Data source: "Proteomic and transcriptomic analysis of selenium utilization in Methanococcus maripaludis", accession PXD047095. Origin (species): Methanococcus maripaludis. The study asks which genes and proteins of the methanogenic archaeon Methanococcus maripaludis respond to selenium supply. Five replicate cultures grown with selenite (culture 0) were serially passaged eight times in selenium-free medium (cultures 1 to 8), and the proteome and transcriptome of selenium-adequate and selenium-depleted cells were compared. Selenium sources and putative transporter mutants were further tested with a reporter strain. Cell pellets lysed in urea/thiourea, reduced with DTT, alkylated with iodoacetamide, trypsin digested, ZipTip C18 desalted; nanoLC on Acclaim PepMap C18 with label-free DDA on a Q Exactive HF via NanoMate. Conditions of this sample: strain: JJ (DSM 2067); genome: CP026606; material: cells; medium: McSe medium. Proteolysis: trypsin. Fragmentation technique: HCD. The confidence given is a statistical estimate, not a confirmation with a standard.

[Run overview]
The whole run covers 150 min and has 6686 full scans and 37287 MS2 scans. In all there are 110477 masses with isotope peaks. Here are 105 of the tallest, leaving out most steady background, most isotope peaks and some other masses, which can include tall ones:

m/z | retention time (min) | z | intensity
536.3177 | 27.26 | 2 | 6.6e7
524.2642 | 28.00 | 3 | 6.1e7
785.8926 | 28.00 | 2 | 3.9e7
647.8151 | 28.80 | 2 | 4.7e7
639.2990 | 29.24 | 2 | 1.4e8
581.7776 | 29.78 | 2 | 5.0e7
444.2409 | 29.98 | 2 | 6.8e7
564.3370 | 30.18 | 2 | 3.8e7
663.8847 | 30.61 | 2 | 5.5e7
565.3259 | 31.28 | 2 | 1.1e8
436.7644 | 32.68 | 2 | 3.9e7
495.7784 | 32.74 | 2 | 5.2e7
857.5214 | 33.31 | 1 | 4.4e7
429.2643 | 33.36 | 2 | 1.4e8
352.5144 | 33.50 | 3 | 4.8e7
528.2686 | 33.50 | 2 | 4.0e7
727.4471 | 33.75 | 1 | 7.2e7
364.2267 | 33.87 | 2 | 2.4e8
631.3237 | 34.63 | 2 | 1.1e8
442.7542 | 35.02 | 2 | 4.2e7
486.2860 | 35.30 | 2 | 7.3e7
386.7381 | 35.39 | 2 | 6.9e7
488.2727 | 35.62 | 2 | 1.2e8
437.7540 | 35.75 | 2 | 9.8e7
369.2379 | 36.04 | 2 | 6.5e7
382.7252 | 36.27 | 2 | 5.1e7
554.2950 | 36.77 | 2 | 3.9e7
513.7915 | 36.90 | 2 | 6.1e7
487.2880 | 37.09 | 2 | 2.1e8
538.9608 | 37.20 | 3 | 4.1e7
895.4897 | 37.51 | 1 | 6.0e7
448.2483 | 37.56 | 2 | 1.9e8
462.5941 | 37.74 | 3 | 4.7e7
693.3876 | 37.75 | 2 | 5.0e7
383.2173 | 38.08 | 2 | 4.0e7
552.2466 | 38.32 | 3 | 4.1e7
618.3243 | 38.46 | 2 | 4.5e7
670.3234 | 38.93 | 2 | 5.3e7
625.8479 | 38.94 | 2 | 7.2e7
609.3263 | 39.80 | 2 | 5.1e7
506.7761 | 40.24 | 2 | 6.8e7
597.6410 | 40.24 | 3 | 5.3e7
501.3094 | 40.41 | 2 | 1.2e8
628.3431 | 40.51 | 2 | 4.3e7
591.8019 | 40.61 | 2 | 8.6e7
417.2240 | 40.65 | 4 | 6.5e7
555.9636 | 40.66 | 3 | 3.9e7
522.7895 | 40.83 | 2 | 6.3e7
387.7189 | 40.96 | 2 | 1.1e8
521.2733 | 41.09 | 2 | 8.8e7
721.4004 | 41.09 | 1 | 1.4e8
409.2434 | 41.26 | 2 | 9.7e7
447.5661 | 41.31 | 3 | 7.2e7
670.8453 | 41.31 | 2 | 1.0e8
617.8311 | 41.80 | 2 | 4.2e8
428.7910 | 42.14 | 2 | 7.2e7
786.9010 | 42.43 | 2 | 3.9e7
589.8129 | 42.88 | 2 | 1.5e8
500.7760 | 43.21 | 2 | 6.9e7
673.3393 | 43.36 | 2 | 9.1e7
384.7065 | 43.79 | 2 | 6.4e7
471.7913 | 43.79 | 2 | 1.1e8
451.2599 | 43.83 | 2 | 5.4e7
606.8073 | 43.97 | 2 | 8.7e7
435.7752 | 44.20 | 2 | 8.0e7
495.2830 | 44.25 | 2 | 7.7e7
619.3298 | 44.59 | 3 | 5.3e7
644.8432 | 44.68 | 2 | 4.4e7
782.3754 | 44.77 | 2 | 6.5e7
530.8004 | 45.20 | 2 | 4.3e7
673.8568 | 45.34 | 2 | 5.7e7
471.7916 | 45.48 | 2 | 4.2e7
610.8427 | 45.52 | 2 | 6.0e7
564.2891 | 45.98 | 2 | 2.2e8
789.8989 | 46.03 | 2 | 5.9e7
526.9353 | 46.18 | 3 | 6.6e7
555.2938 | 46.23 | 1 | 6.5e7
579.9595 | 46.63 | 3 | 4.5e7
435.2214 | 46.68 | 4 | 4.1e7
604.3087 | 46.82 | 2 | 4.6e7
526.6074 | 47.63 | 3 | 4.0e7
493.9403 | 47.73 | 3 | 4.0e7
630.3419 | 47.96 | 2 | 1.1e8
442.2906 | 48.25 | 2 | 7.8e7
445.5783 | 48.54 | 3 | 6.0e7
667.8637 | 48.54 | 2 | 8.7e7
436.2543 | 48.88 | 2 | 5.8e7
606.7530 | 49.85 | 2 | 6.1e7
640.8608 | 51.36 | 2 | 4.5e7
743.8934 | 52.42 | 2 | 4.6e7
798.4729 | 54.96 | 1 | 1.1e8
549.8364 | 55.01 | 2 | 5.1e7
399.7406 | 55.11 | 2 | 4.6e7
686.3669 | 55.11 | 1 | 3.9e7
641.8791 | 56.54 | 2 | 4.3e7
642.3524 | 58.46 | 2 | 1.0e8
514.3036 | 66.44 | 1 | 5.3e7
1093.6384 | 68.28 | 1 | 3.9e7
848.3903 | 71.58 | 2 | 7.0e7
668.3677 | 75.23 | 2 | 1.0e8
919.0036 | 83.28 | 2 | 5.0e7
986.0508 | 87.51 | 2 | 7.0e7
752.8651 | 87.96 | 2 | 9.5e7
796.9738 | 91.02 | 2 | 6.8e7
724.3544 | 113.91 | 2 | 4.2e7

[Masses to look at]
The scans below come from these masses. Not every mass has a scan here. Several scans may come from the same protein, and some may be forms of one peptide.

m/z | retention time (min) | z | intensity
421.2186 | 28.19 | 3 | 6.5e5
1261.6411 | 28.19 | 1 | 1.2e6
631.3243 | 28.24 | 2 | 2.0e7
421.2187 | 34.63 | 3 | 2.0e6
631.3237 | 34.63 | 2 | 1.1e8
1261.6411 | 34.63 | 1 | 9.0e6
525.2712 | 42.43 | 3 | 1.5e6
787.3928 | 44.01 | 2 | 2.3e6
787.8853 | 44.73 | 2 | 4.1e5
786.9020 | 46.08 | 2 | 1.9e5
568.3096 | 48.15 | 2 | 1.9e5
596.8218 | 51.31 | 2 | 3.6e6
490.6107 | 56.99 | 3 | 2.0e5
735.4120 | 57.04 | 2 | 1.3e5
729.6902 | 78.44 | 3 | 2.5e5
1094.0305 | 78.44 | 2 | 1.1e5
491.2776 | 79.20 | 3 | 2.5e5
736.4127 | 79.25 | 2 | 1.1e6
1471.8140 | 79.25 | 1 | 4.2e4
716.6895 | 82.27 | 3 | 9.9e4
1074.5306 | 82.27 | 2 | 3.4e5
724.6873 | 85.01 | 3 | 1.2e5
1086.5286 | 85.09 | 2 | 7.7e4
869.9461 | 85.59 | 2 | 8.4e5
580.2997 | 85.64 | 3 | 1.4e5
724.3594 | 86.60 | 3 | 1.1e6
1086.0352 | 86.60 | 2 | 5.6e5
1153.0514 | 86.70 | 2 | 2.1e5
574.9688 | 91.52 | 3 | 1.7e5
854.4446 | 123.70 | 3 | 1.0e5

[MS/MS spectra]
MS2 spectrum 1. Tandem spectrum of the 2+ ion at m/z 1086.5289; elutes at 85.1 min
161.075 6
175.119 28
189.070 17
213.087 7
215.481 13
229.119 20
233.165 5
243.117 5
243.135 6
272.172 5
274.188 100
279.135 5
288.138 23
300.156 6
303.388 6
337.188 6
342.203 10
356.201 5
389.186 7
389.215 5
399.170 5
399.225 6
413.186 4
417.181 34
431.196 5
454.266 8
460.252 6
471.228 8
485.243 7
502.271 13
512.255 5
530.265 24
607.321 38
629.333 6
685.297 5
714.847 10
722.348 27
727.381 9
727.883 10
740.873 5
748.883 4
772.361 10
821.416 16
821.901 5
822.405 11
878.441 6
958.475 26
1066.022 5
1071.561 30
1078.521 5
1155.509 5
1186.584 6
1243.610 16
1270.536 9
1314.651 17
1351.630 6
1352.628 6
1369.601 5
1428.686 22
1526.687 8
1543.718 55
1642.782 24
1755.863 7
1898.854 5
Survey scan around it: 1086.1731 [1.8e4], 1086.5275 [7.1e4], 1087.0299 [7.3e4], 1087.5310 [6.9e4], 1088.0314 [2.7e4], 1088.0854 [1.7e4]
Matched peaks:
m/z 175.119: y1+ +R
m/z 274.188: y2+ +V
m/z 389.215: y3+ +D
m/z 460.252: y4+ +A
m/z 607.321: y5+ +F
m/z 722.348: y6+ +D
m/z 821.416: y7+ +V
m/z 958.475: y8+ +H
m/z 1071.561: y9+ +I
m/z 1186.584: y10+ +D
m/z 1243.610: y11+ +G
m/z 1314.651: y12+ +A
m/z 1428.686: y13+ +N
m/z 714.847: y13++
m/z 1543.718: y14+ +N[Deamidated]
m/z 772.361: y14++
m/z 1642.782: y15+ +V
m/z 821.901: y15++
m/z 1755.863: y16+ +L
m/z 878.441: y16++
m/z 189.070: b2+ +GM
m/z 288.138: b3+ +V
m/z 417.181: b4+ +E
m/z 530.265: b5+ +L
m/z 629.333: b6+ +V
m/z 1351.630: b13+
m/z 1898.854: b18+
m/z 1526.687: y14-NH3+
m/z 399.170: b4-H2O+
m/z 512.255: b5-H2O+
m/z 161.075: a2+
m/z 389.186: a4+
m/z 502.271: a5+
m/z 229.119: internal-VE
m/z 243.135: internal-EL
m/z 342.203: internal-VEL
m/z 1352.628: b13+ M+1
Proposed peptide: GMVELVN[Deamidated]NAGDIHVDFADVR (99%)

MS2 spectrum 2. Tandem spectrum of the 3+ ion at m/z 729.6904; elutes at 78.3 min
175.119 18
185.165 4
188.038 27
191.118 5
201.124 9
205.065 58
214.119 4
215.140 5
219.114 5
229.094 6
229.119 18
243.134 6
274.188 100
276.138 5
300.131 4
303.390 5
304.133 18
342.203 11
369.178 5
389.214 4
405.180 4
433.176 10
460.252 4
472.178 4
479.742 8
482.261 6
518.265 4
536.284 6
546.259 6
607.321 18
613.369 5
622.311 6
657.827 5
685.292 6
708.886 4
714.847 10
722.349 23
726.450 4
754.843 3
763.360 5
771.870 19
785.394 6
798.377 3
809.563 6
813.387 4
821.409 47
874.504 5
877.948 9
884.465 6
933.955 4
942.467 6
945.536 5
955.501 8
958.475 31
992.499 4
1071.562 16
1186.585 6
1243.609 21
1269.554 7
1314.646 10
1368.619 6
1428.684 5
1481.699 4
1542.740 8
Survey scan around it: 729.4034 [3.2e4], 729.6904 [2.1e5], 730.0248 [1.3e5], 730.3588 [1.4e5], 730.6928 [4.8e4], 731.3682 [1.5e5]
Against scan 1, the neutral mass is about 15.01 Da heavier. The peaks in common include scan 1's y7+, y8+, y9+, y10+, y11+, y12+, y13+ and y13++.
Matched peaks:
m/z 175.119: y1+ +R
m/z 274.188: y2+ +V
m/z 389.214: y3+ +D
m/z 460.252: y4+ +A
m/z 607.321: y5+ +F
m/z 722.349: y6+ +D
m/z 821.409: y7+ +V
m/z 958.475: y8+ +H
m/z 479.742: y8++
m/z 1071.562: y9+ +I
m/z 536.284: y9++
m/z 1186.585: y10+ +D
m/z 1243.609: y11+ +G
m/z 622.311: y11++
m/z 1314.646: y12+ +A
m/z 657.827: y12++
m/z 1428.684: y13+ +N
m/z 714.847: y13++
m/z 1542.740: y14+ +N
m/z 771.870: y14++
m/z 877.948: y16++ +LV
m/z 942.467: y17++ +E
m/z 205.065: b2+ +GM[Oxidation]
m/z 304.133: b3+ +V
m/z 433.176: b4+ +E
m/z 546.259: b5+ +L
m/z 763.360: y14-NH3++
m/z 933.955: y17-NH3++
m/z 369.178: b4-CH4SO+
m/z 482.261: b5-CH4SO+
m/z 276.138: a3+
m/z 405.180: a4+
m/z 518.265: a5+
m/z 191.118: internal-FA-CO
m/z 201.124: internal-VE-CO
m/z 214.119: internal-VN
m/z 215.140: internal-EL-CO
m/z 219.114: internal-FA
m/z 229.094: internal-NN
m/z 229.119: internal-VE
m/z 243.134: internal-EL
m/z 300.131: internal-NNA
m/z 342.203: internal-VEL
Proposed peptide: GM[Oxidation]VELVNNAGDIHVDFADVR (99%)

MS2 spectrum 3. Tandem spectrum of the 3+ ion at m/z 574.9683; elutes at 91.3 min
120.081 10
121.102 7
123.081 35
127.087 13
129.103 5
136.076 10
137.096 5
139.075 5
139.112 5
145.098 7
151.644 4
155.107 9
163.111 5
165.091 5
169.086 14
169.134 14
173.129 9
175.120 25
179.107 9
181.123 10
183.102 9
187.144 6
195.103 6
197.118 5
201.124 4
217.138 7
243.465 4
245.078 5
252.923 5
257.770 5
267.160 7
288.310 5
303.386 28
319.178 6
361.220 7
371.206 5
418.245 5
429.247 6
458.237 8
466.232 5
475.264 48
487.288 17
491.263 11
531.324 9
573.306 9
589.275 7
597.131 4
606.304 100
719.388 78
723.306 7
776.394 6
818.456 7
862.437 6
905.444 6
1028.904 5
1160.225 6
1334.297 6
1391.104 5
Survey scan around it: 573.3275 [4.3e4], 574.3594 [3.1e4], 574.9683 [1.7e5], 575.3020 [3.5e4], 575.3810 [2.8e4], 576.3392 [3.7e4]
Matched peaks:
m/z 175.120: y1+ +R
m/z 361.220: y3+ +SV
m/z 475.264: y4+ +N
m/z 606.304: y5+ +M
m/z 719.388: y6+ +L
m/z 818.456: y7+ +V
m/z 491.263: b4+
m/z 776.394: b7+ +VAD
m/z 905.444: b8+ +E
m/z 458.237: y4-NH3+
m/z 589.275: y5-NH3+
m/z 573.306: b5-NH3+
m/z 145.098: a2+
m/z 245.078: internal-DE
m/z 319.178: internal-FK[Carbamyl]
m/z 418.245: internal-FK[Carbamyl]V
m/z 120.081: F immonium
Proposed peptide: TAFK[Carbamyl]VADEVLMNSVR (80%); [Carbamyl]-TAFKVADEVLMNSVR (5%)

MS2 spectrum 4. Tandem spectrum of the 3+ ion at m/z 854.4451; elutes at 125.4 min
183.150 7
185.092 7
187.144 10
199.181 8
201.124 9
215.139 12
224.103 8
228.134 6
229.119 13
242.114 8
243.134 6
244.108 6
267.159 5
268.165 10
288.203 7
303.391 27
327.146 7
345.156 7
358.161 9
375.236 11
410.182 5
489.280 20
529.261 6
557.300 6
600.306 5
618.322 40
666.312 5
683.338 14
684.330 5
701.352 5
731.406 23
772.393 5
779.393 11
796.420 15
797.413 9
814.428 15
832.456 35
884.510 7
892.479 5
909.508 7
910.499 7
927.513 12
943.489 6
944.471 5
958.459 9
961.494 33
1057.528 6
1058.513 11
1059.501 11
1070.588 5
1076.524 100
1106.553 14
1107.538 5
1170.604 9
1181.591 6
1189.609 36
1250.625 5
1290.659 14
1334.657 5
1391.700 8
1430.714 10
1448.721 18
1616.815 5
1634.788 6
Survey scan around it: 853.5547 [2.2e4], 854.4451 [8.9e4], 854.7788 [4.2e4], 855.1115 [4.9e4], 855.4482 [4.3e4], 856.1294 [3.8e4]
Matched peaks:
m/z 288.203: y2+ +LR
m/z 375.236: y3+ +S
m/z 489.280: y4+ +N
m/z 618.322: y5+ +E
m/z 731.406: y6+ +L
m/z 832.456: y7+ +T
m/z 961.494: y8+ +E
m/z 1076.524: y9+ +D
m/z 1189.609: y10+ +I
m/z 1290.659: y11+ +T
m/z 1391.700: y12+ +T
m/z 1448.721: y13+ +G
m/z 1634.788: y14+ +W
m/z 229.119: b2+ +LD
m/z 358.161: b3+ +E
m/z 529.261: b4+ +K[Carbamyl]
m/z 600.306: b5+ +A
m/z 701.352: b6+ +T
m/z 814.428: b7+ +I
m/z 927.513: b8+ +I
m/z 557.300: b9++ +W
m/z 1170.604: b10+ +G
m/z 943.489: y8-H2O+
m/z 944.471: y8-NH3+
m/z 1058.513: y9-H2O+
m/z 1059.501: y9-NH3+
m/z 1430.714: y13-H2O+
m/z 1616.815: y14-H2O+
m/z 683.338: b6-H2O+
m/z 684.330: b6-NH3+
m/z 796.420: b7-H2O+
m/z 797.413: b7-NH3+
m/z 909.508: b8-H2O+
m/z 910.499: b8-NH3+
m/z 201.124: a2+
m/z 187.144: internal-TI-CO
m/z 215.139: internal-TI
m/z 243.134: internal-LE
m/z 244.108: internal-WG
m/z 327.146: internal-WGT-H2O
m/z 345.156: internal-WGT
Proposed peptide: LDEK[Carbamyl]ATIIWGTTIDETLENSLR (90%)

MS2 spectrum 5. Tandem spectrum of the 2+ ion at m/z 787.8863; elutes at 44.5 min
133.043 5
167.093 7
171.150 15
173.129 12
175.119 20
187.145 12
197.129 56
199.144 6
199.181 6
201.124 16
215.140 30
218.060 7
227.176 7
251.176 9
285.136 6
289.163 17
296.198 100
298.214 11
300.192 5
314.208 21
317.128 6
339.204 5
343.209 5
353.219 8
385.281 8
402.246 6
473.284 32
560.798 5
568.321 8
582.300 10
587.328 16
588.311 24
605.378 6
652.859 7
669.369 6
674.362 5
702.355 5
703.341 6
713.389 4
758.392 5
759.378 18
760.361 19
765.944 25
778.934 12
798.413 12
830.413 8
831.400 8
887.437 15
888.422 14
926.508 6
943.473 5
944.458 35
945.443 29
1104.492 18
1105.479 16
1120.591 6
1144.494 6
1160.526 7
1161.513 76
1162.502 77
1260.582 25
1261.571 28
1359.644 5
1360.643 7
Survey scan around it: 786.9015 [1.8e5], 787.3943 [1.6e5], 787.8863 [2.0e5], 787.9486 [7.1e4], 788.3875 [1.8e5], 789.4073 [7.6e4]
Matched peaks:
m/z 175.119: y1+ +R
m/z 289.163: y2+ +N
m/z 402.246: y3+ +I
m/z 473.284: y4+ +A
m/z 588.311: y5+ +N[Deamidated]
m/z 703.341: y6+ +N[Deamidated]
m/z 760.361: y7+ +G
m/z 831.400: y8+ +A
m/z 888.422: y9+ +G
m/z 945.443: y10+ +G
m/z 1105.479: y11+ +C[Carbamidomethyl]
m/z 1162.502: y12+ +G
m/z 1261.571: y13+ +V
m/z 1360.643: y14+ +V
m/z 215.140: b2+ +IT
m/z 314.208: b3+ +V
m/z 197.129: b2-H2O+
m/z 296.198: b3-H2O+
m/z 187.145: a2+
m/z 171.150: internal-VV-CO
m/z 173.129: internal-TV-CO
m/z 199.144: internal-VV
m/z 201.124: internal-TV
m/z 218.060: internal-GC[Carbamidomethyl]
m/z 300.192: internal-TVV
m/z 317.128: internal-VGC[Carbamidomethyl]
m/z 133.043: C(cam) immonium
Proposed peptide: ITVVGC[Carbamidomethyl]GGAGN[Deamidated]N[Deamidated]AINR (75%)

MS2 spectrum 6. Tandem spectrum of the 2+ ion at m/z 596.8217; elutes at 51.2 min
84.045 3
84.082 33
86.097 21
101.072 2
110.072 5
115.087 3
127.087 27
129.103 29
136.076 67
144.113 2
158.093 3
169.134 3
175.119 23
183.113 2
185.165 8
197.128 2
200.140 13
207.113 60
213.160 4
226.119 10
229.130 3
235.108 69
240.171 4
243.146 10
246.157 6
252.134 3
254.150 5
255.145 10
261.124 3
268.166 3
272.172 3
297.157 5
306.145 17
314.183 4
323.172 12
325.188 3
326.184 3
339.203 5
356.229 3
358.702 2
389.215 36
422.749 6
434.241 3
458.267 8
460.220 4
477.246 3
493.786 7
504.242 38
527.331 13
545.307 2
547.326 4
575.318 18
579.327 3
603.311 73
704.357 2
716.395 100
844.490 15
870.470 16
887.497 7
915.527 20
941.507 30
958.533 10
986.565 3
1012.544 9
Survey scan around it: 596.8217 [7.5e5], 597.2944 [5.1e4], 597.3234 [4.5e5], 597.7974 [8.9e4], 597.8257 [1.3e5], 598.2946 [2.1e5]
Matched peaks:
m/z 175.119: y1+ +R
m/z 246.157: y2+ +A
m/z 887.497: y7+
m/z 958.533: y8+ +A
m/z 235.108: b2+ +YA
m/z 306.145: b3+ +A
m/z 434.241: b4+ +K
m/z 547.326: b5+ +L
m/z 158.093: y1-NH3+
m/z 229.130: y2-NH3+
m/z 870.470: y7-NH3+
m/z 941.507: y8-NH3+
m/z 1012.544: y9-NH3+
m/z 207.113: a2+
m/z 84.082: K-NH3 immonium
m/z 86.097: L/I immonium
m/z 136.076: Y immonium
Proposed peptide: YAAKLVDE[Carbamidomethyl]AR (50%); YAAKLVD[Carbamidomethyl]EAR (25%)

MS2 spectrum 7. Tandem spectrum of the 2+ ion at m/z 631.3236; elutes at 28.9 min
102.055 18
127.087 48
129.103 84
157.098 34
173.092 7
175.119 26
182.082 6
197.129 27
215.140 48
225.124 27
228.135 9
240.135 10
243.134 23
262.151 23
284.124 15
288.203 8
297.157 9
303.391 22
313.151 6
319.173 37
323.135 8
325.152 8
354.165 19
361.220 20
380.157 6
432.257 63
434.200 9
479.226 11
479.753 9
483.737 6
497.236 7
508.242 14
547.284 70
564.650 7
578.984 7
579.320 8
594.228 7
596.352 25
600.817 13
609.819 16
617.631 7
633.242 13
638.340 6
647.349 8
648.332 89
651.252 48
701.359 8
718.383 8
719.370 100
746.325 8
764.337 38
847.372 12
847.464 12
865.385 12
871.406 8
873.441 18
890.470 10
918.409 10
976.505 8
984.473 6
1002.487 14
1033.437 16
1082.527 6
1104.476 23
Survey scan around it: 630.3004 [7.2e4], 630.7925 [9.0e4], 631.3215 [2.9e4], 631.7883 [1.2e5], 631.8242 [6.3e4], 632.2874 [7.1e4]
Matched peaks:
m/z 175.119: y1+ +R
m/z 262.151: y2+ +S
m/z 361.220: y3+ +V
m/z 432.257: y4+ +A
m/z 547.284: y5+ +D
m/z 648.332: y6+ +T
m/z 719.370: y7+ +A
m/z 890.470: y8+ +K[Carbamyl]
m/z 243.134: b2+ +EL
m/z 701.359: y7-H2O+
m/z 873.441: y8-NH3+
m/z 1002.487: y9-NH3+
m/z 225.124: b2-H2O+
m/z 354.165: b3-H2O+
m/z 102.055: a1+
m/z 215.140: a2+
m/z 173.092: internal-AT
Proposed peptide: ELEK[Carbamyl]ATDAVSR (90%)

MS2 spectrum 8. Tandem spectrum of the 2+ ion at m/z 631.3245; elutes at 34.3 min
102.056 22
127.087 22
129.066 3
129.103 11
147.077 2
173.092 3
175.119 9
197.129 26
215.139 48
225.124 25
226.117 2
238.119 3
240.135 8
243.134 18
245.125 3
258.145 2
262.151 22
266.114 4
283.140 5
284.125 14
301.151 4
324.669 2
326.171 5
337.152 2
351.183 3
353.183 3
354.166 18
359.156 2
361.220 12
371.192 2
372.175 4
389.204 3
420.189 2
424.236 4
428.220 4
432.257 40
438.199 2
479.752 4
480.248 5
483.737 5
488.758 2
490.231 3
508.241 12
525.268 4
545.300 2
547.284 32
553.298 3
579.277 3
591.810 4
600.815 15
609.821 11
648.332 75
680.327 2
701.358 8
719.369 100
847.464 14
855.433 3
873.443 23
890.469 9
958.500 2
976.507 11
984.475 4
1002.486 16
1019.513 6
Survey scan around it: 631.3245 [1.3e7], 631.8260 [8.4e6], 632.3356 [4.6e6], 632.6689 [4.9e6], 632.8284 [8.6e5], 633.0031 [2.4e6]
Same precursor as scan 7, but 5 min later. The peaks in common include scan 7's y1+, y2+, y3+, y4+, y5+, y6+, y7+ and y8+.
Matched peaks:
m/z 175.119: y1+ +R
m/z 262.151: y2+ +S
m/z 361.220: y3+ +V
m/z 432.257: y4+ +A
m/z 547.284: y5+ +D
m/z 648.332: y6+ +T
m/z 324.669: y6++
m/z 719.369: y7+ +A
m/z 890.469: y8+ +K[Carbamyl]
m/z 1019.513: y9+ +E
m/z 243.134: b2+ +EL
m/z 372.175: b3+ +E
m/z 245.125: y2-NH3+
m/z 701.358: y7-H2O+
m/z 351.183: y7-H2O++
m/z 873.443: y8-NH3+
m/z 1002.486: y9-NH3+
m/z 225.124: b2-H2O+
m/z 354.166: b3-H2O+
m/z 525.268: b4-H2O+
m/z 102.056: a1+
m/z 215.139: a2+
m/z 173.092: internal-AT
m/z 240.135: internal-AVS-H2O
m/z 258.145: internal-AVS
m/z 283.140: internal-EK[Carbamyl]-H2O
m/z 301.151: internal-EK[Carbamyl]
m/z 359.156: internal-ATDA
Proposed peptide: ELEK[Carbamyl]ATDAVSR (90%)

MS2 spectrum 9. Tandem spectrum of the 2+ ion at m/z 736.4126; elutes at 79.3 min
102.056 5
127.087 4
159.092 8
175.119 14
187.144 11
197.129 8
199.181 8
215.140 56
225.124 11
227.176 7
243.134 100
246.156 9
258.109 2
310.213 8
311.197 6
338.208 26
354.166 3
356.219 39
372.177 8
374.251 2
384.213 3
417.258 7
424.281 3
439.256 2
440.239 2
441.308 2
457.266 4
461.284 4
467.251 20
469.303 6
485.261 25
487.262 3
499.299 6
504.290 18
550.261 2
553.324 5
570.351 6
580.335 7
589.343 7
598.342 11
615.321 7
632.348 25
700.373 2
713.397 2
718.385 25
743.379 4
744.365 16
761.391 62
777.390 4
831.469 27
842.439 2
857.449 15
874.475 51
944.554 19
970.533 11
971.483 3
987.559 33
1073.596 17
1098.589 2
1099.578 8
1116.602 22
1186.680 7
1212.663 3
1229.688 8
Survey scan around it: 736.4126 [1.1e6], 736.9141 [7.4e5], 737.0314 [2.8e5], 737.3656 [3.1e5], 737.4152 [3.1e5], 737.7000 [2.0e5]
Matched peaks:
m/z 175.119: y1+ +R
m/z 246.156: y2+ +A
m/z 417.258: y3+ +K[Carbamyl]
m/z 504.290: y4+ +S
m/z 632.348: y5+ +Q
m/z 761.391: y6+ +E
m/z 874.475: y7+ +I
m/z 987.559: y8+ +L
m/z 1116.602: y9+ +E
m/z 1229.688: y10+ +L
m/z 243.134: b2+ +EL
m/z 356.219: b3+ +L
m/z 485.261: b4+ +E
m/z 598.342: b5+ +L
m/z 487.262: y4-NH3+
m/z 615.321: y5-NH3+
m/z 743.379: y6-H2O+
m/z 744.365: y6-NH3+
m/z 857.449: y7-NH3+
m/z 970.533: y8-NH3+
m/z 1098.589: y9-H2O+
m/z 1099.578: y9-NH3+
m/z 1212.663: y10-NH3+
m/z 225.124: b2-H2O+
m/z 338.208: b3-H2O+
m/z 467.251: b4-H2O+
m/z 580.335: b5-H2O+
m/z 102.056: a1+
m/z 215.140: a2+
m/z 457.266: a4+
m/z 570.351: a5+
m/z 199.181: internal-LL-CO
m/z 227.176: internal-LL
m/z 258.109: internal-EQ
m/z 469.303: internal-LLEL
Proposed peptide: ELLELIEQSK[Carbamyl]AR (90%)

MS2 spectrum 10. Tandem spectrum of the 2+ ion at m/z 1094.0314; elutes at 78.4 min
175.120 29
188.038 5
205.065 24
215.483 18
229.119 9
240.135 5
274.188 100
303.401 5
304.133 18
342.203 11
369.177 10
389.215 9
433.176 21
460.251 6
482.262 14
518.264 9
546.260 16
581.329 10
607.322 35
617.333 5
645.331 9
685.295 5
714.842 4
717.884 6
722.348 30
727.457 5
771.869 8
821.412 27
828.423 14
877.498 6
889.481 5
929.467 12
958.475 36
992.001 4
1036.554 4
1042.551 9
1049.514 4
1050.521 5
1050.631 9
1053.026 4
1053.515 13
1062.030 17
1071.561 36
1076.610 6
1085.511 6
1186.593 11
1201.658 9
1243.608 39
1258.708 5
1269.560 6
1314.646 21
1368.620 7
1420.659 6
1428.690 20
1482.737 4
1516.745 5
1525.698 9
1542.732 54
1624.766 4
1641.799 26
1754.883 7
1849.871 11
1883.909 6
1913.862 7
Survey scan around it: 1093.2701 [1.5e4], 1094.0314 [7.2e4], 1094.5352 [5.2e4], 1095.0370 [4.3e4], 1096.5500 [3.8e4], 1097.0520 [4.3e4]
Same neutral mass as scan 2, in a different charge state and at about the same time. The peaks in common include that scan's y9+, y10+, y11+, y12+, y13+, y13++, y14+ and y14++.
Matched peaks:
m/z 175.120: y1+ +R
m/z 274.188: y2+ +V
m/z 389.215: y3+ +D
m/z 460.251: y4+ +A
m/z 607.322: y5+ +F
m/z 722.348: y6+ +D
m/z 821.412: y7+ +V
m/z 958.475: y8+ +H
m/z 1071.561: y9+ +I
m/z 1186.593: y10+ +D
m/z 1243.608: y11+ +G
m/z 1314.646: y12+ +A
m/z 1428.690: y13+ +N
m/z 714.842: y13++
m/z 1542.732: y14+ +N
m/z 771.869: y14++
m/z 1641.799: y15+ +V
m/z 1754.883: y16+ +L
m/z 992.001: y18++ +VE
m/z 205.065: b2+ +GM[Oxidation]
m/z 304.133: b3+ +V
m/z 433.176: b4+ +E
m/z 546.260: b5+ +L
m/z 645.331: b6+ +V
m/z 1913.862: b18+
m/z 1525.698: y14-NH3+
m/z 1624.766: y15-NH3+
m/z 240.135: b3-CH4SO+
m/z 369.177: b4-CH4SO+
m/z 482.262: b5-CH4SO+
m/z 581.329: b6-CH4SO+
m/z 1516.745: b15-CH4SO+
m/z 1849.871: b18-CH4SO+
m/z 518.264: a5+
m/z 617.333: a6+
m/z 1062.030: p-CH4SO++
m/z 1085.511: p-NH3++
m/z 229.119: internal-VE
m/z 342.203: internal-VEL
Proposed peptide: GM[Oxidation]VELVNNAGDIHVDFADVR (99%)

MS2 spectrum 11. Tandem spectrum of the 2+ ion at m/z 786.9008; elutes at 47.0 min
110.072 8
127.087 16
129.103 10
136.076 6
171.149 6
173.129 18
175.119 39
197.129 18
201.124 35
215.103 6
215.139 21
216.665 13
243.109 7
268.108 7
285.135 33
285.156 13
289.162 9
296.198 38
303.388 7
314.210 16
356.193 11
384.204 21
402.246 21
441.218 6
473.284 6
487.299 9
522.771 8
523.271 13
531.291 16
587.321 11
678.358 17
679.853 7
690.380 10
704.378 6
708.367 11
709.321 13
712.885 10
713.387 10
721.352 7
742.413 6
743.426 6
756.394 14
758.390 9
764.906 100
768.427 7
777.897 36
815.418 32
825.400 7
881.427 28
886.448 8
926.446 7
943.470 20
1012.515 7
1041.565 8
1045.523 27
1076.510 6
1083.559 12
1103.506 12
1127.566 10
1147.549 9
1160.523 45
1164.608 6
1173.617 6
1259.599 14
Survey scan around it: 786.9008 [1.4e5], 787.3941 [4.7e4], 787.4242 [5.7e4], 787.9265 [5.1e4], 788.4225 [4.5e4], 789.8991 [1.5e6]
Matched peaks:
m/z 175.119: y1+ +R
m/z 289.162: y2+ +N
m/z 402.246: y3+ +I
m/z 473.284: y4+ +A
m/z 587.321: y5+ +N
m/z 758.390: y7+ +GN
m/z 886.448: y9+ +GA
m/z 943.470: y10+ +G
m/z 1103.506: y11+ +C[Carbamidomethyl]
m/z 1160.523: y12+ +G
m/z 1259.599: y13+ +V
m/z 215.139: b2+ +IT
m/z 314.210: b3+ +V
m/z 815.418: b9+
m/z 926.446: y10-NH3+
m/z 721.352: y15-H2O++
m/z 197.129: b2-H2O+
m/z 296.198: b3-H2O+
m/z 777.897: p-H2O++
m/z 243.109: internal-AGN
Proposed peptide: ITVVGC[Carbamidomethyl]GGAGNNAINR (99%)

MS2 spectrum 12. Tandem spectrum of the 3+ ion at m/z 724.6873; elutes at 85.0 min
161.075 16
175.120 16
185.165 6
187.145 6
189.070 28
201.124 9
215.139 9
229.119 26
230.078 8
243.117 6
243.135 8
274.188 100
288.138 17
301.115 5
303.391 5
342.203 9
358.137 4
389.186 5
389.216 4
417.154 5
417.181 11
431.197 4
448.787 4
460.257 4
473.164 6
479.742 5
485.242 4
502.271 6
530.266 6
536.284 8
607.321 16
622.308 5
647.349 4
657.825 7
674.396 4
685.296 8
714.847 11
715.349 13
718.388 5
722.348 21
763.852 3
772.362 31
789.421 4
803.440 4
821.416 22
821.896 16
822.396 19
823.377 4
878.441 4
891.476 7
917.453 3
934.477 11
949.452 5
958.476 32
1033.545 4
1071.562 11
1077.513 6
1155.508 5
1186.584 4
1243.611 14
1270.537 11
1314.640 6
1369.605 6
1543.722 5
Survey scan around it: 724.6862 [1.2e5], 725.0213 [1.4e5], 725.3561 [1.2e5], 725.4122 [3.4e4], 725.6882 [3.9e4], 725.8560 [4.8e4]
The same neutral mass as scan 1, at another charge and at about the same time. Recurring here: that scan's y10+, y11+, y12+, y13++, y14+, y14++, y15++ and y16++.
Matched peaks:
m/z 175.120: y1+ +R
m/z 274.188: y2+ +V
m/z 389.216: y3+ +D
m/z 460.257: y4+ +A
m/z 607.321: y5+ +F
m/z 722.348: y6+ +D
m/z 821.416: y7+ +V
m/z 958.476: y8+ +H
m/z 479.742: y8++
m/z 1071.562: y9+ +I
m/z 536.284: y9++
m/z 1186.584: y10+ +D
m/z 1243.611: y11+ +G
m/z 622.308: y11++
m/z 1314.640: y12+ +A
m/z 657.825: y12++
m/z 714.847: y13++ +N
m/z 1543.722: y14+ +N[Deamidated]
m/z 772.362: y14++
m/z 821.896: y15++ +V
m/z 878.441: y16++ +L
m/z 189.070: b2+ +GM
m/z 288.138: b3+ +V
m/z 417.181: b4+ +E
m/z 530.266: b5+ +L
m/z 763.852: y14-NH3++
m/z 161.075: a2+
m/z 389.186: a4+
m/z 502.271: a5+
m/z 201.124: internal-VE-CO
m/z 215.139: internal-EL-CO
m/z 229.119: internal-VE
m/z 230.078: internal-N[Deamidated]N
m/z 243.135: internal-EL
m/z 301.115: internal-N[Deamidated]NA
m/z 342.203: internal-VEL
m/z 358.137: internal-N[Deamidated]NAG
m/z 715.349: y13++ M+1
m/z 822.396: y15++ M+1
Proposed peptide: GMVELVN[Deamidated]NAGDIHVDFADVR (80%); GMVELVNN[Deamidated]AGDIHVDFADVR (15%)

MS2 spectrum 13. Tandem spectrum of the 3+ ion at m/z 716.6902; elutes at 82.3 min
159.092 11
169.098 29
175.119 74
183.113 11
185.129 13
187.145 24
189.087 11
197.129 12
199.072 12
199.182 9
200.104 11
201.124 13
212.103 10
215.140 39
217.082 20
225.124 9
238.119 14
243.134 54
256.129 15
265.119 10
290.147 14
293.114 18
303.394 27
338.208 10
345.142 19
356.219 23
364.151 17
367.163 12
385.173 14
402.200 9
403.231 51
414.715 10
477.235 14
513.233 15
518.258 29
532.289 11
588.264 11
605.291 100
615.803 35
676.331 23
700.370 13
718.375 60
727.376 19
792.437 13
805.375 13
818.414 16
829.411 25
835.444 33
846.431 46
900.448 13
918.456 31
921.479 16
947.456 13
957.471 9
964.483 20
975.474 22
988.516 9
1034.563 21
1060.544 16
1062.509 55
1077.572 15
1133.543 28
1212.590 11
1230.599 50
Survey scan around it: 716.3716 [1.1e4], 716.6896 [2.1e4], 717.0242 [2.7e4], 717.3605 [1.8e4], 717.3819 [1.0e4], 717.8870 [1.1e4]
Matched peaks:
m/z 175.119: y1+ +R
m/z 290.147: y2+ +D
m/z 403.231: y3+ +I
m/z 518.258: y4+ +D
m/z 605.291: y5+ +S
m/z 718.375: y6+ +L
m/z 846.431: y7+ +Q
m/z 975.474: y8+ +E
m/z 1062.509: y9+ +S
m/z 1133.543: y10+ +A
m/z 1230.599: y11+ +P
m/z 615.803: y11++
m/z 185.129: b2+ +IA
m/z 676.331: b6+
m/z 918.456: b8+ +LE
m/z 588.264: y5-NH3+
m/z 700.370: y6-H2O+
m/z 829.411: y7-NH3+
m/z 414.715: y7-H2O++
m/z 957.471: y8-H2O+
m/z 1212.590: y11-H2O+
m/z 900.448: b8-H2O+
m/z 169.098: internal-PA
m/z 183.113: internal-LS-H2O
m/z 189.087: internal-TD-CO
m/z 199.072: internal-TD-H2O
m/z 200.104: internal-AQ
m/z 201.124: internal-LS
m/z 215.140: internal-LE-CO
m/z 217.082: internal-TD
m/z 225.124: internal-LE-H2O
m/z 238.119: internal-PAS-H2O
m/z 243.134: internal-LE
m/z 256.129: internal-PAS
m/z 345.142: internal-QTD
m/z 364.151: internal-TDF
m/z 385.173: internal-EPAS
m/z 477.235: internal-TDFL
m/z 513.233: internal-PASEQ
Proposed peptide: IAQTDFLEPASEQLSDIDR (98%)

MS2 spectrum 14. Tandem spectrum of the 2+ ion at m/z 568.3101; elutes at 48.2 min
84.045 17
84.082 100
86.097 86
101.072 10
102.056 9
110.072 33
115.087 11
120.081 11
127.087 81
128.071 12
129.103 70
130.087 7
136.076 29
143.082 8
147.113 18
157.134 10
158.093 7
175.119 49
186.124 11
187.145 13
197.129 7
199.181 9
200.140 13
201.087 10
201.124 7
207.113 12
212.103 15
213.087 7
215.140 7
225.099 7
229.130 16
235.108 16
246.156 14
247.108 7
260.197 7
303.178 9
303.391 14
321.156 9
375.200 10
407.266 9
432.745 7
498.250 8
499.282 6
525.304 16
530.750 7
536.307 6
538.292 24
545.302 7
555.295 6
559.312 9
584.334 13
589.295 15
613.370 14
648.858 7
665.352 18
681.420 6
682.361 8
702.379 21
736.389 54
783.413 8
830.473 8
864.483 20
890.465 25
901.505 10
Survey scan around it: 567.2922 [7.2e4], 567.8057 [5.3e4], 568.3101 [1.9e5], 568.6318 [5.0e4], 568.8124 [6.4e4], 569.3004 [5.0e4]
Matched peaks:
m/z 175.119: y1+ +R
m/z 246.156: y2+ +A
m/z 375.200: y3+ +E
m/z 589.295: y5+ +VD
m/z 702.379: y6+ +L
m/z 830.473: y7+ +K
m/z 901.505: y8+ +A
m/z 235.108: b2+ +YA
m/z 890.465: b8+
m/z 158.093: y1-NH3+
m/z 229.130: y2-NH3+
m/z 207.113: a2+
m/z 84.045: E-H2O immonium
m/z 84.082: K-NH3 immonium
m/z 86.097: L/I immonium
m/z 102.056: E immonium
m/z 136.076: Y immonium
Proposed peptide: YAAKLVDEAR (99%)

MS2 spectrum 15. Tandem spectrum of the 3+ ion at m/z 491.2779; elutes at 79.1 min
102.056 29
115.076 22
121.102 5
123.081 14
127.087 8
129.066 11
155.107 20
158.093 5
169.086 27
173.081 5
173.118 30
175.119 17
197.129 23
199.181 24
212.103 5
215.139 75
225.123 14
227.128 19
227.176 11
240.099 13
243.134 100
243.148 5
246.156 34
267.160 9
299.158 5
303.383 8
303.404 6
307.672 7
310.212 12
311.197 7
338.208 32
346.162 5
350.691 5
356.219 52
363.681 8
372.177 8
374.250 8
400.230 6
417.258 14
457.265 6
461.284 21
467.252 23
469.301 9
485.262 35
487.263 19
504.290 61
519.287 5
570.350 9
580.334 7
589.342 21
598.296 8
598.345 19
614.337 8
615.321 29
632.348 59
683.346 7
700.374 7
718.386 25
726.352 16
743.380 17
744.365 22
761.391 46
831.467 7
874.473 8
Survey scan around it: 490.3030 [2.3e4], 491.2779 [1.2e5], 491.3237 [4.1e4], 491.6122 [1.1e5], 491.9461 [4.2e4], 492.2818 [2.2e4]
The same neutral mass as scan 9, at another charge and at about the same time. Recurring here: scan 9's b5+, y1+, y2+, y3+, y4+, y5+, y6+ and y7+.
Matched peaks:
m/z 175.119: y1+ +R
m/z 246.156: y2+ +A
m/z 417.258: y3+ +K[Carbamyl]
m/z 504.290: y4+ +S
m/z 632.348: y5+ +Q
m/z 761.391: y6+ +E
m/z 874.473: y7+ +I
m/z 243.134: b2+ +EL
m/z 356.219: b3+ +L
m/z 485.262: b4+ +E
m/z 598.345: b5+ +L
m/z 158.093: y1-NH3+
m/z 400.230: y3-NH3+
m/z 487.263: y4-NH3+
m/z 614.337: y5-H2O+
m/z 615.321: y5-NH3+
m/z 307.672: y5-H2O++
m/z 743.380: y6-H2O+
m/z 744.365: y6-NH3+
m/z 225.123: b2-H2O+
m/z 338.208: b3-H2O+
m/z 467.252: b4-H2O+
m/z 580.334: b5-H2O+
m/z 102.056: a1+
m/z 215.139: a2+
m/z 457.265: a4+
m/z 570.350: a5+
m/z 199.181: internal-LL-CO
m/z 227.176: internal-LL
m/z 469.301: internal-LLEL
Proposed peptide: ELLELIEQSK[Carbamyl]AR (90%)

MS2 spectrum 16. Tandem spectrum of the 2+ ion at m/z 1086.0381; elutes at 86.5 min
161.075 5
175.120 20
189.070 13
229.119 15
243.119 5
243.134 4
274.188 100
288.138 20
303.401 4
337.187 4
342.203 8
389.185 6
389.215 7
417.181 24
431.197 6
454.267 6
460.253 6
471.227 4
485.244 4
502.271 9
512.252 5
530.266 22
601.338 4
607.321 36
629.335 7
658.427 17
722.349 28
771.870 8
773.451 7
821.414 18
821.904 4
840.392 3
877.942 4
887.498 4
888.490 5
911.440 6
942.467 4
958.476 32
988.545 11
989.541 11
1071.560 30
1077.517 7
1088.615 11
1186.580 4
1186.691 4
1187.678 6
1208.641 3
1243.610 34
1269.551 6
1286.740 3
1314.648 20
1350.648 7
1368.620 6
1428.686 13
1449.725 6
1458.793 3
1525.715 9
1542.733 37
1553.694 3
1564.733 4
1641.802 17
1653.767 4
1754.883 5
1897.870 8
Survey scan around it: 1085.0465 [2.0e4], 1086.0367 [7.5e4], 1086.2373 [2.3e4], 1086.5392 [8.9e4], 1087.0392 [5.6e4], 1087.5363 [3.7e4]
Against scan 1, this peptide measures about 0.98 Da lighter. The peaks in common include scan 1's y6+, y7+, y8+, y9+, y10+, y11+, y12+ and y13+. Shifted by that mass, divided by the ion's charge: that scan's b13+ to 1350.648, b18+ to 1897.870, y14+ to 1542.733, y14++ to 771.870, y15+ to 1641.802.
Matched peaks:
m/z 175.120: y1+ +R
m/z 274.188: y2+ +V
m/z 389.215: y3+ +D
m/z 460.253: y4+ +A
m/z 607.321: y5+ +F
m/z 722.349: y6+ +D
m/z 821.414: y7+ +V
m/z 958.476: y8+ +H
m/z 1071.560: y9+ +I
m/z 1186.580: y10+ +D
m/z 1243.610: y11+ +G
m/z 1314.648: y12+ +A
m/z 1428.686: y13+ +N
m/z 1542.733: y14+ +N
m/z 771.870: y14++
m/z 1641.802: y15+ +V
m/z 1754.883: y16+ +L
m/z 877.942: y16++
m/z 942.467: y17++ +E
m/z 189.070: b2+ +GM
m/z 288.138: b3+ +V
m/z 417.181: b4+ +E
m/z 530.266: b5+ +L
m/z 629.335: b6+ +V
m/z 1350.648: b13+
m/z 1449.725: b14+ +V
m/z 1564.733: b15+ +D
m/z 1897.870: b18+ +FAD
m/z 1525.715: y14-NH3+
m/z 512.252: b5-H2O+
m/z 840.392: b8-NH3+
m/z 911.440: b9-NH3+
m/z 161.075: a2+
m/z 389.185: a4+
m/z 502.271: a5+
m/z 601.338: a6+
m/z 1077.517: p-NH3++
m/z 229.119: internal-VE
m/z 243.134: internal-EL
m/z 342.203: internal-VEL
Proposed peptide: GMVELVNNAGDIHVDFADVR (99%)

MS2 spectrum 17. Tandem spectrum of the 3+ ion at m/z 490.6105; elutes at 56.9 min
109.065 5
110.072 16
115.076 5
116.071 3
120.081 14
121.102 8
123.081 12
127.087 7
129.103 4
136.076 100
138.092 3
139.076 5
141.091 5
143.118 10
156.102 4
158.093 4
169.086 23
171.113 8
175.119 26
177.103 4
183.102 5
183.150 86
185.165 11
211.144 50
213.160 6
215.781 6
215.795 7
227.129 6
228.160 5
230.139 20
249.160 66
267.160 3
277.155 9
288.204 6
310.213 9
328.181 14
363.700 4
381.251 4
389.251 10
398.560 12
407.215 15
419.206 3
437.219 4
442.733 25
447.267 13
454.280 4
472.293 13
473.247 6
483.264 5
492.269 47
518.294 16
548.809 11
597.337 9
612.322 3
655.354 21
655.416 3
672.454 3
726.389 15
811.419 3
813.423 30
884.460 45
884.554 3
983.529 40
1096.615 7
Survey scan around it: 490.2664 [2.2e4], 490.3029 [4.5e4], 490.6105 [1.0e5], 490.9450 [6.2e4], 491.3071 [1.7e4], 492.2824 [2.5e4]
Matched peaks:
m/z 175.119: y1+ +R
m/z 288.204: y2+ +I
m/z 389.251: y3+ +T
m/z 518.294: y4+ +E
m/z 655.354: y5+ +H
m/z 328.181: y5++
m/z 726.389: y6+ +A
m/z 363.700: y6++
m/z 813.423: y7+ +S
m/z 407.215: y7++
m/z 884.460: y8+ +A
m/z 442.733: y8++
m/z 983.529: y9+ +V
m/z 492.269: y9++
m/z 1096.615: y10+ +I
m/z 548.809: y10++
m/z 597.337: y11++ +P
m/z 398.560: y11+++
m/z 277.155: b2+ +YI
m/z 158.093: y1-NH3+
m/z 483.264: y9-H2O++
m/z 249.160: a2+
m/z 143.118: internal-VA-CO
m/z 171.113: internal-VA
m/z 183.150: internal-IP-CO
m/z 185.165: internal-IV-CO
m/z 211.144: internal-IP
m/z 213.160: internal-IV
m/z 310.213: internal-PIV
m/z 381.251: internal-PIVA
m/z 110.072: H immonium
m/z 136.076: Y immonium
Proposed peptide: YIPIVASAHETIR (99%)

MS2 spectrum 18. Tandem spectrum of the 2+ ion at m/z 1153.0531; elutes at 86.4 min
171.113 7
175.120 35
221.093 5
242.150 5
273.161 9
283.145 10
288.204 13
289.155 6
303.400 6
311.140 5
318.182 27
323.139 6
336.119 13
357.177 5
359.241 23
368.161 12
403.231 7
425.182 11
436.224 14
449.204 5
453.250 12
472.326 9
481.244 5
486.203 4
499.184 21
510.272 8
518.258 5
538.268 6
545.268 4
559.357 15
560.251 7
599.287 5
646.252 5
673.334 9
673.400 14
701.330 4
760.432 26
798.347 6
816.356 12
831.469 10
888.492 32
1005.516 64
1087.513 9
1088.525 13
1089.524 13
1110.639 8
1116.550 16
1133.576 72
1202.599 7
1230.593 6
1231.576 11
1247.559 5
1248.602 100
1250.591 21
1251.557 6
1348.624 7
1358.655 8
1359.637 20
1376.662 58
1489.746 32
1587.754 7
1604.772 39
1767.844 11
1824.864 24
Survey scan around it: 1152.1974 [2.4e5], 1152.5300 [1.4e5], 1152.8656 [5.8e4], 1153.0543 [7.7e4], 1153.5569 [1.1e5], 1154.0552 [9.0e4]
Matched peaks:
m/z 175.120: y1+ +R
m/z 403.231: y3+ +ID
m/z 518.258: y4+ +D
m/z 1230.593: y11+
m/z 1359.637: y12+ +E
m/z 1587.754: b14+
m/z 816.356: b7-NH3+
Proposed peptide: [Carbamyl]-NIAQTDFLEPASEQLSDIDR (25%)

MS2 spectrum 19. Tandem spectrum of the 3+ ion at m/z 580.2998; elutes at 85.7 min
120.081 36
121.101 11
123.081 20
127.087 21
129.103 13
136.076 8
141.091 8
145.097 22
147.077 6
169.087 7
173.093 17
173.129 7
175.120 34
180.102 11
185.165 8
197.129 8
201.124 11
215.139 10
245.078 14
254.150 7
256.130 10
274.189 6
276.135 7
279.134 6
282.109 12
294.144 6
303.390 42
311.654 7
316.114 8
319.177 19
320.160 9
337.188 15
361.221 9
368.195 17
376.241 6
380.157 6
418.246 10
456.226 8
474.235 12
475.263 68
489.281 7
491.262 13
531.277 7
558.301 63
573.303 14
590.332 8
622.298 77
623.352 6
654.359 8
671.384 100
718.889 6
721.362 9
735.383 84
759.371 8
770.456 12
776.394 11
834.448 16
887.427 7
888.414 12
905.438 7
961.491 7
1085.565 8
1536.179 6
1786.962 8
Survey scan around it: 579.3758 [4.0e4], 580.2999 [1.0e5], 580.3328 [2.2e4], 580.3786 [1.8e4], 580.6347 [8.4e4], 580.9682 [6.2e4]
Matched peaks:
m/z 175.120: y1+ +R
m/z 274.189: y2+ +V
m/z 361.221: y3+ +S
m/z 475.263: y4+ +N
m/z 622.298: y5+ +M[Oxidation]
m/z 311.654: y5++
m/z 735.383: y6+ +L
m/z 368.195: y6++
m/z 834.448: y7+ +V
m/z 173.093: b2+ +TA
m/z 320.160: b3+ +F
m/z 491.262: b4+ +K[Carbamyl]
m/z 590.332: b5+ +V
m/z 776.394: b7+ +AD
m/z 905.438: b8+ +E
m/z 558.301: y5-CH4SO+
m/z 671.384: y6-CH4SO+
m/z 770.456: y7-CH4SO+
m/z 1085.565: y10-CH4SO+
m/z 474.235: b4-NH3+
m/z 573.303: b5-NH3+
m/z 759.371: b7-NH3+
m/z 887.427: b8-H2O+
m/z 888.414: b8-NH3+
m/z 145.097: a2+
m/z 245.078: internal-DE
m/z 316.114: internal-ADE
m/z 319.177: internal-FK[Carbamyl]
m/z 418.246: internal-FK[Carbamyl]V
m/z 489.281: internal-AFK[Carbamyl]V
m/z 120.081: F immonium
Proposed peptide: TAFK[Carbamyl]VADEVLM[Oxidation]NSVR (90%)

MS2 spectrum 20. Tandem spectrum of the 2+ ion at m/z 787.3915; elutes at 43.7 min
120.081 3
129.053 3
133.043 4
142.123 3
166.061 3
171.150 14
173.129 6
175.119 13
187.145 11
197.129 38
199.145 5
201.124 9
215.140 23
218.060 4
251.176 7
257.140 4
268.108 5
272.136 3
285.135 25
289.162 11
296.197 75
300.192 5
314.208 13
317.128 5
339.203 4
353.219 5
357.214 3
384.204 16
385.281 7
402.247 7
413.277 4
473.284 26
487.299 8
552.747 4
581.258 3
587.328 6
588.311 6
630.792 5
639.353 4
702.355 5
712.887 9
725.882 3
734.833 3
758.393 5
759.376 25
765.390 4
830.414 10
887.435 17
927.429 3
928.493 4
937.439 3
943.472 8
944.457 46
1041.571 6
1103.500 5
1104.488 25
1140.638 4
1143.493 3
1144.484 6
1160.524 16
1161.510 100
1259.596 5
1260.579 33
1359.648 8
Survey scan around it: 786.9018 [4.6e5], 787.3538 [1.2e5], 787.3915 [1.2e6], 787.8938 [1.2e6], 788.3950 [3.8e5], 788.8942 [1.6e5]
Compared with scan 11, the neutral mass is about 0.98 Da heavier. Recurring here: that scan's b2+, b3+, y1+, y2+, y3+ and y4+. Shifted by that mass: that scan's y5+ to 588.311, y7+ to 759.376, y9+ to 887.435, y10+ to 944.457, y11+ to 1104.488.
Matched peaks:
m/z 175.119: y1+ +R
m/z 289.162: y2+ +N
m/z 402.247: y3+ +I
m/z 473.284: y4+ +A
m/z 588.311: y5+ +N[Deamidated]
m/z 702.355: y6+ +N
m/z 759.376: y7+ +G
m/z 830.414: y8+ +A
m/z 887.435: y9+ +G
m/z 944.457: y10+ +G
m/z 1104.488: y11+ +C[Carbamidomethyl]
m/z 552.747: y11++
m/z 1161.510: y12+ +G
m/z 581.258: y12++
m/z 1260.579: y13+ +V
m/z 630.792: y13++
m/z 1359.648: y14+ +V
m/z 215.140: b2+ +IT
m/z 314.208: b3+ +V
m/z 413.277: b4+ +V
m/z 272.136: y2-NH3+
m/z 927.429: y10-NH3+
m/z 1144.484: y12-NH3+
m/z 197.129: b2-H2O+
m/z 296.197: b3-H2O+
m/z 187.145: a2+
m/z 385.281: a4+
m/z 171.150: internal-VV-CO
m/z 173.129: internal-TV-CO
m/z 199.145: internal-VV
m/z 201.124: internal-TV
m/z 218.060: internal-GC[Carbamidomethyl]
m/z 300.192: internal-TVV
m/z 317.128: internal-VGC[Carbamidomethyl]
m/z 357.214: internal-TVVG
m/z 133.043: C(cam) immonium
Proposed peptide: ITVVGC[Carbamidomethyl]GGAGNN[Deamidated]AINR (70%); ITVVGC[Carbamidomethyl]GGAGN[Deamidated]NAINR (30%)

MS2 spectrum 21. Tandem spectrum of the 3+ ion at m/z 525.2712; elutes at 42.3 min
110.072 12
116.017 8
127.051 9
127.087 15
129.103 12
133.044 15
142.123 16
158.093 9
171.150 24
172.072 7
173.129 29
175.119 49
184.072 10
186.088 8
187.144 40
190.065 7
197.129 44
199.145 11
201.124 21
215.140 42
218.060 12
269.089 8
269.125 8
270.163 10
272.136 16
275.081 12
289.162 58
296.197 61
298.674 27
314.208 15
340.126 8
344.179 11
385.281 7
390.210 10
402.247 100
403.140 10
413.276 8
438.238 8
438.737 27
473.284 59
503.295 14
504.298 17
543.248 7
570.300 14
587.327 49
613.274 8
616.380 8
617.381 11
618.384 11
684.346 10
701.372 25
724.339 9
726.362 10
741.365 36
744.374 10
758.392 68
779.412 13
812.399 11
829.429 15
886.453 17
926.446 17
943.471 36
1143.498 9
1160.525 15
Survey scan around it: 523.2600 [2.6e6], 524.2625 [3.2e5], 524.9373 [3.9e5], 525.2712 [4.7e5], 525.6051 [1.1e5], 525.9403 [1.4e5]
Matched peaks:
m/z 175.119: y1+ +R
m/z 289.162: y2+ +N
m/z 402.247: y3+ +I
m/z 473.284: y4+ +A
m/z 587.327: y5+ +N
m/z 701.372: y6+ +N
m/z 758.392: y7+ +G
m/z 829.429: y8+ +A
m/z 886.453: y9+ +G
m/z 943.471: y10+ +G
m/z 1160.525: y12+ +GC[Carbamidomethyl]
m/z 215.140: b2+ +IT
m/z 314.208: b3+ +V
m/z 413.276: b4+ +V
m/z 744.374: b8+
m/z 158.093: y1-NH3+
m/z 272.136: y2-NH3+
m/z 570.300: y5-NH3+
m/z 684.346: y6-NH3+
m/z 741.365: y7-NH3+
m/z 812.399: y8-NH3+
m/z 926.446: y10-NH3+
m/z 1143.498: y12-NH3+
m/z 197.129: b2-H2O+
m/z 296.197: b3-H2O+
m/z 726.362: b8-H2O+
m/z 187.144: a2+
m/z 385.281: a4+
m/z 171.150: internal-VV-CO
m/z 172.072: internal-GN
m/z 173.129: internal-TV-CO
m/z 186.088: internal-NA
m/z 190.065: internal-GC[Carbamidomethyl]-CO
m/z 199.145: internal-VV
m/z 201.124: internal-TV
m/z 218.060: internal-GC[Carbamidomethyl]
m/z 275.081: internal-GC[Carbamidomethyl]G
m/z 133.044: C(cam) immonium
Proposed peptide: ITVVGC[Carbamidomethyl]GGAGNNAINR selected as M+1 (99%)

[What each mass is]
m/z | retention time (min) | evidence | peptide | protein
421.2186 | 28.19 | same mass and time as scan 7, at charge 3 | ELEK[Carbamyl]ATDAVSR | mtd
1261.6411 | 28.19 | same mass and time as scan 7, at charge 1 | ELEK[Carbamyl]ATDAVSR | mtd
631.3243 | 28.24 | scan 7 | ELEK[Carbamyl]ATDAVSR | mtd
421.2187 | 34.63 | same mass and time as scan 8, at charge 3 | ELEK[Carbamyl]ATDAVSR | mtd
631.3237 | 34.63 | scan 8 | ELEK[Carbamyl]ATDAVSR | mtd
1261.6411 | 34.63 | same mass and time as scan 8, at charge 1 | ELEK[Carbamyl]ATDAVSR | mtd
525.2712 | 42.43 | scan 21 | ITVVGC[Carbamidomethyl]GGAGNNAINR selected as M+1 | Cell division protein FtsZ (A0A2L1CBN5)
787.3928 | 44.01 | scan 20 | ITVVGC[Carbamidomethyl]GGAGNN[Deamidated]AINR (site uncertain) | Cell division protein FtsZ (A0A2L1CBN5)
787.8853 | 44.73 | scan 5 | ITVVGC[Carbamidomethyl]GGAGN[Deamidated]N[Deamidated]AINR (uncertain) | Cell division protein FtsZ (A0A2L1CBN5), if the peptide is right
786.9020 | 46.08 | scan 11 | ITVVGC[Carbamidomethyl]GGAGNNAINR | Cell division protein FtsZ (A0A2L1CBN5)
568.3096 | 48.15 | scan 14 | YAAKLVDEAR | mtd
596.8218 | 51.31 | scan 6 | YAAKLVDE[Carbamidomethyl]AR (only a guess) | mtd, if the peptide is right
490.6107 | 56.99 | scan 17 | YIPIVASAHETIR | mtd
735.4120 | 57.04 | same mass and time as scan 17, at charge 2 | YIPIVASAHETIR | mtd
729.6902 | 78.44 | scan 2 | GM[Oxidation]VELVNNAGDIHVDFADVR | Cell division protein FtsZ (A0A2L1CBN5)
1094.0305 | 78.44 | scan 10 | GM[Oxidation]VELVNNAGDIHVDFADVR | Cell division protein FtsZ (A0A2L1CBN5)
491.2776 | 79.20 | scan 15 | ELLELIEQSK[Carbamyl]AR | Cell division protein FtsZ (A0A2L1CBN5)
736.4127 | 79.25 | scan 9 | ELLELIEQSK[Carbamyl]AR | Cell division protein FtsZ (A0A2L1CBN5)
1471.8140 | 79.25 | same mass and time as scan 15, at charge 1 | ELLELIEQSK[Carbamyl]AR | Cell division protein FtsZ (A0A2L1CBN5)
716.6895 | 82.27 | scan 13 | IAQTDFLEPASEQLSDIDR | Cell division protein FtsZ (A0A2L1CBN5)
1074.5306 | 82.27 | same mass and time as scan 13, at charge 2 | IAQTDFLEPASEQLSDIDR | Cell division protein FtsZ (A0A2L1CBN5)
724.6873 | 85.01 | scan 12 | GMVELVN[Deamidated]NAGDIHVDFADVR (site uncertain) | Cell division protein FtsZ (A0A2L1CBN5)
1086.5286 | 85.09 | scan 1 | GMVELVN[Deamidated]NAGDIHVDFADVR | Cell division protein FtsZ (A0A2L1CBN5)
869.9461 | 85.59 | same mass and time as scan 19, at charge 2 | TAFK[Carbamyl]VADEVLM[Oxidation]NSVR | Cell division protein FtsZ (A0A2L1CBN5)
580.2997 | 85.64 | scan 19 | TAFK[Carbamyl]VADEVLM[Oxidation]NSVR | Cell division protein FtsZ (A0A2L1CBN5)
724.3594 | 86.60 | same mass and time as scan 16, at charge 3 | GMVELVNNAGDIHVDFADVR | Cell division protein FtsZ (A0A2L1CBN5)
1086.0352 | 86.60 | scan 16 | GMVELVNNAGDIHVDFADVR | Cell division protein FtsZ (A0A2L1CBN5)
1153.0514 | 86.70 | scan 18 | [Carbamyl]-NIAQTDFLEPASEQLSDIDR (only a guess) | Cell division protein FtsZ (A0A2L1CBN5), if the peptide is right
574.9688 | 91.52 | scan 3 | TAFK[Carbamyl]VADEVLMNSVR (site uncertain) | Cell division protein FtsZ (A0A2L1CBN5)
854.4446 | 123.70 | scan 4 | LDEK[Carbamyl]ATIIWGTTIDETLENSLR | Cell division protein FtsZ (A0A2L1CBN5)

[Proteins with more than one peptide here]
- Scans 1, 2, 3, 4, 9, 10, 11, 12, 13, 15, 16, 19, 20 and 21: 6 peptides of Cell division protein FtsZ (ftsZ_2, A0A2L1CBN5). These scans cover residues 7-53, 204-238 and 309-330 of its 360 residues. Scans 5 and 18 may belong here too.
- Scans 7, 8, 14 and 17: 3 peptides of F420-dependent methylenetetrahydromethanopterin dehydrogenase (mtd, Q6M099). These scans cover residues 224-257 of its 277 residues. Scan 6 may belong here too.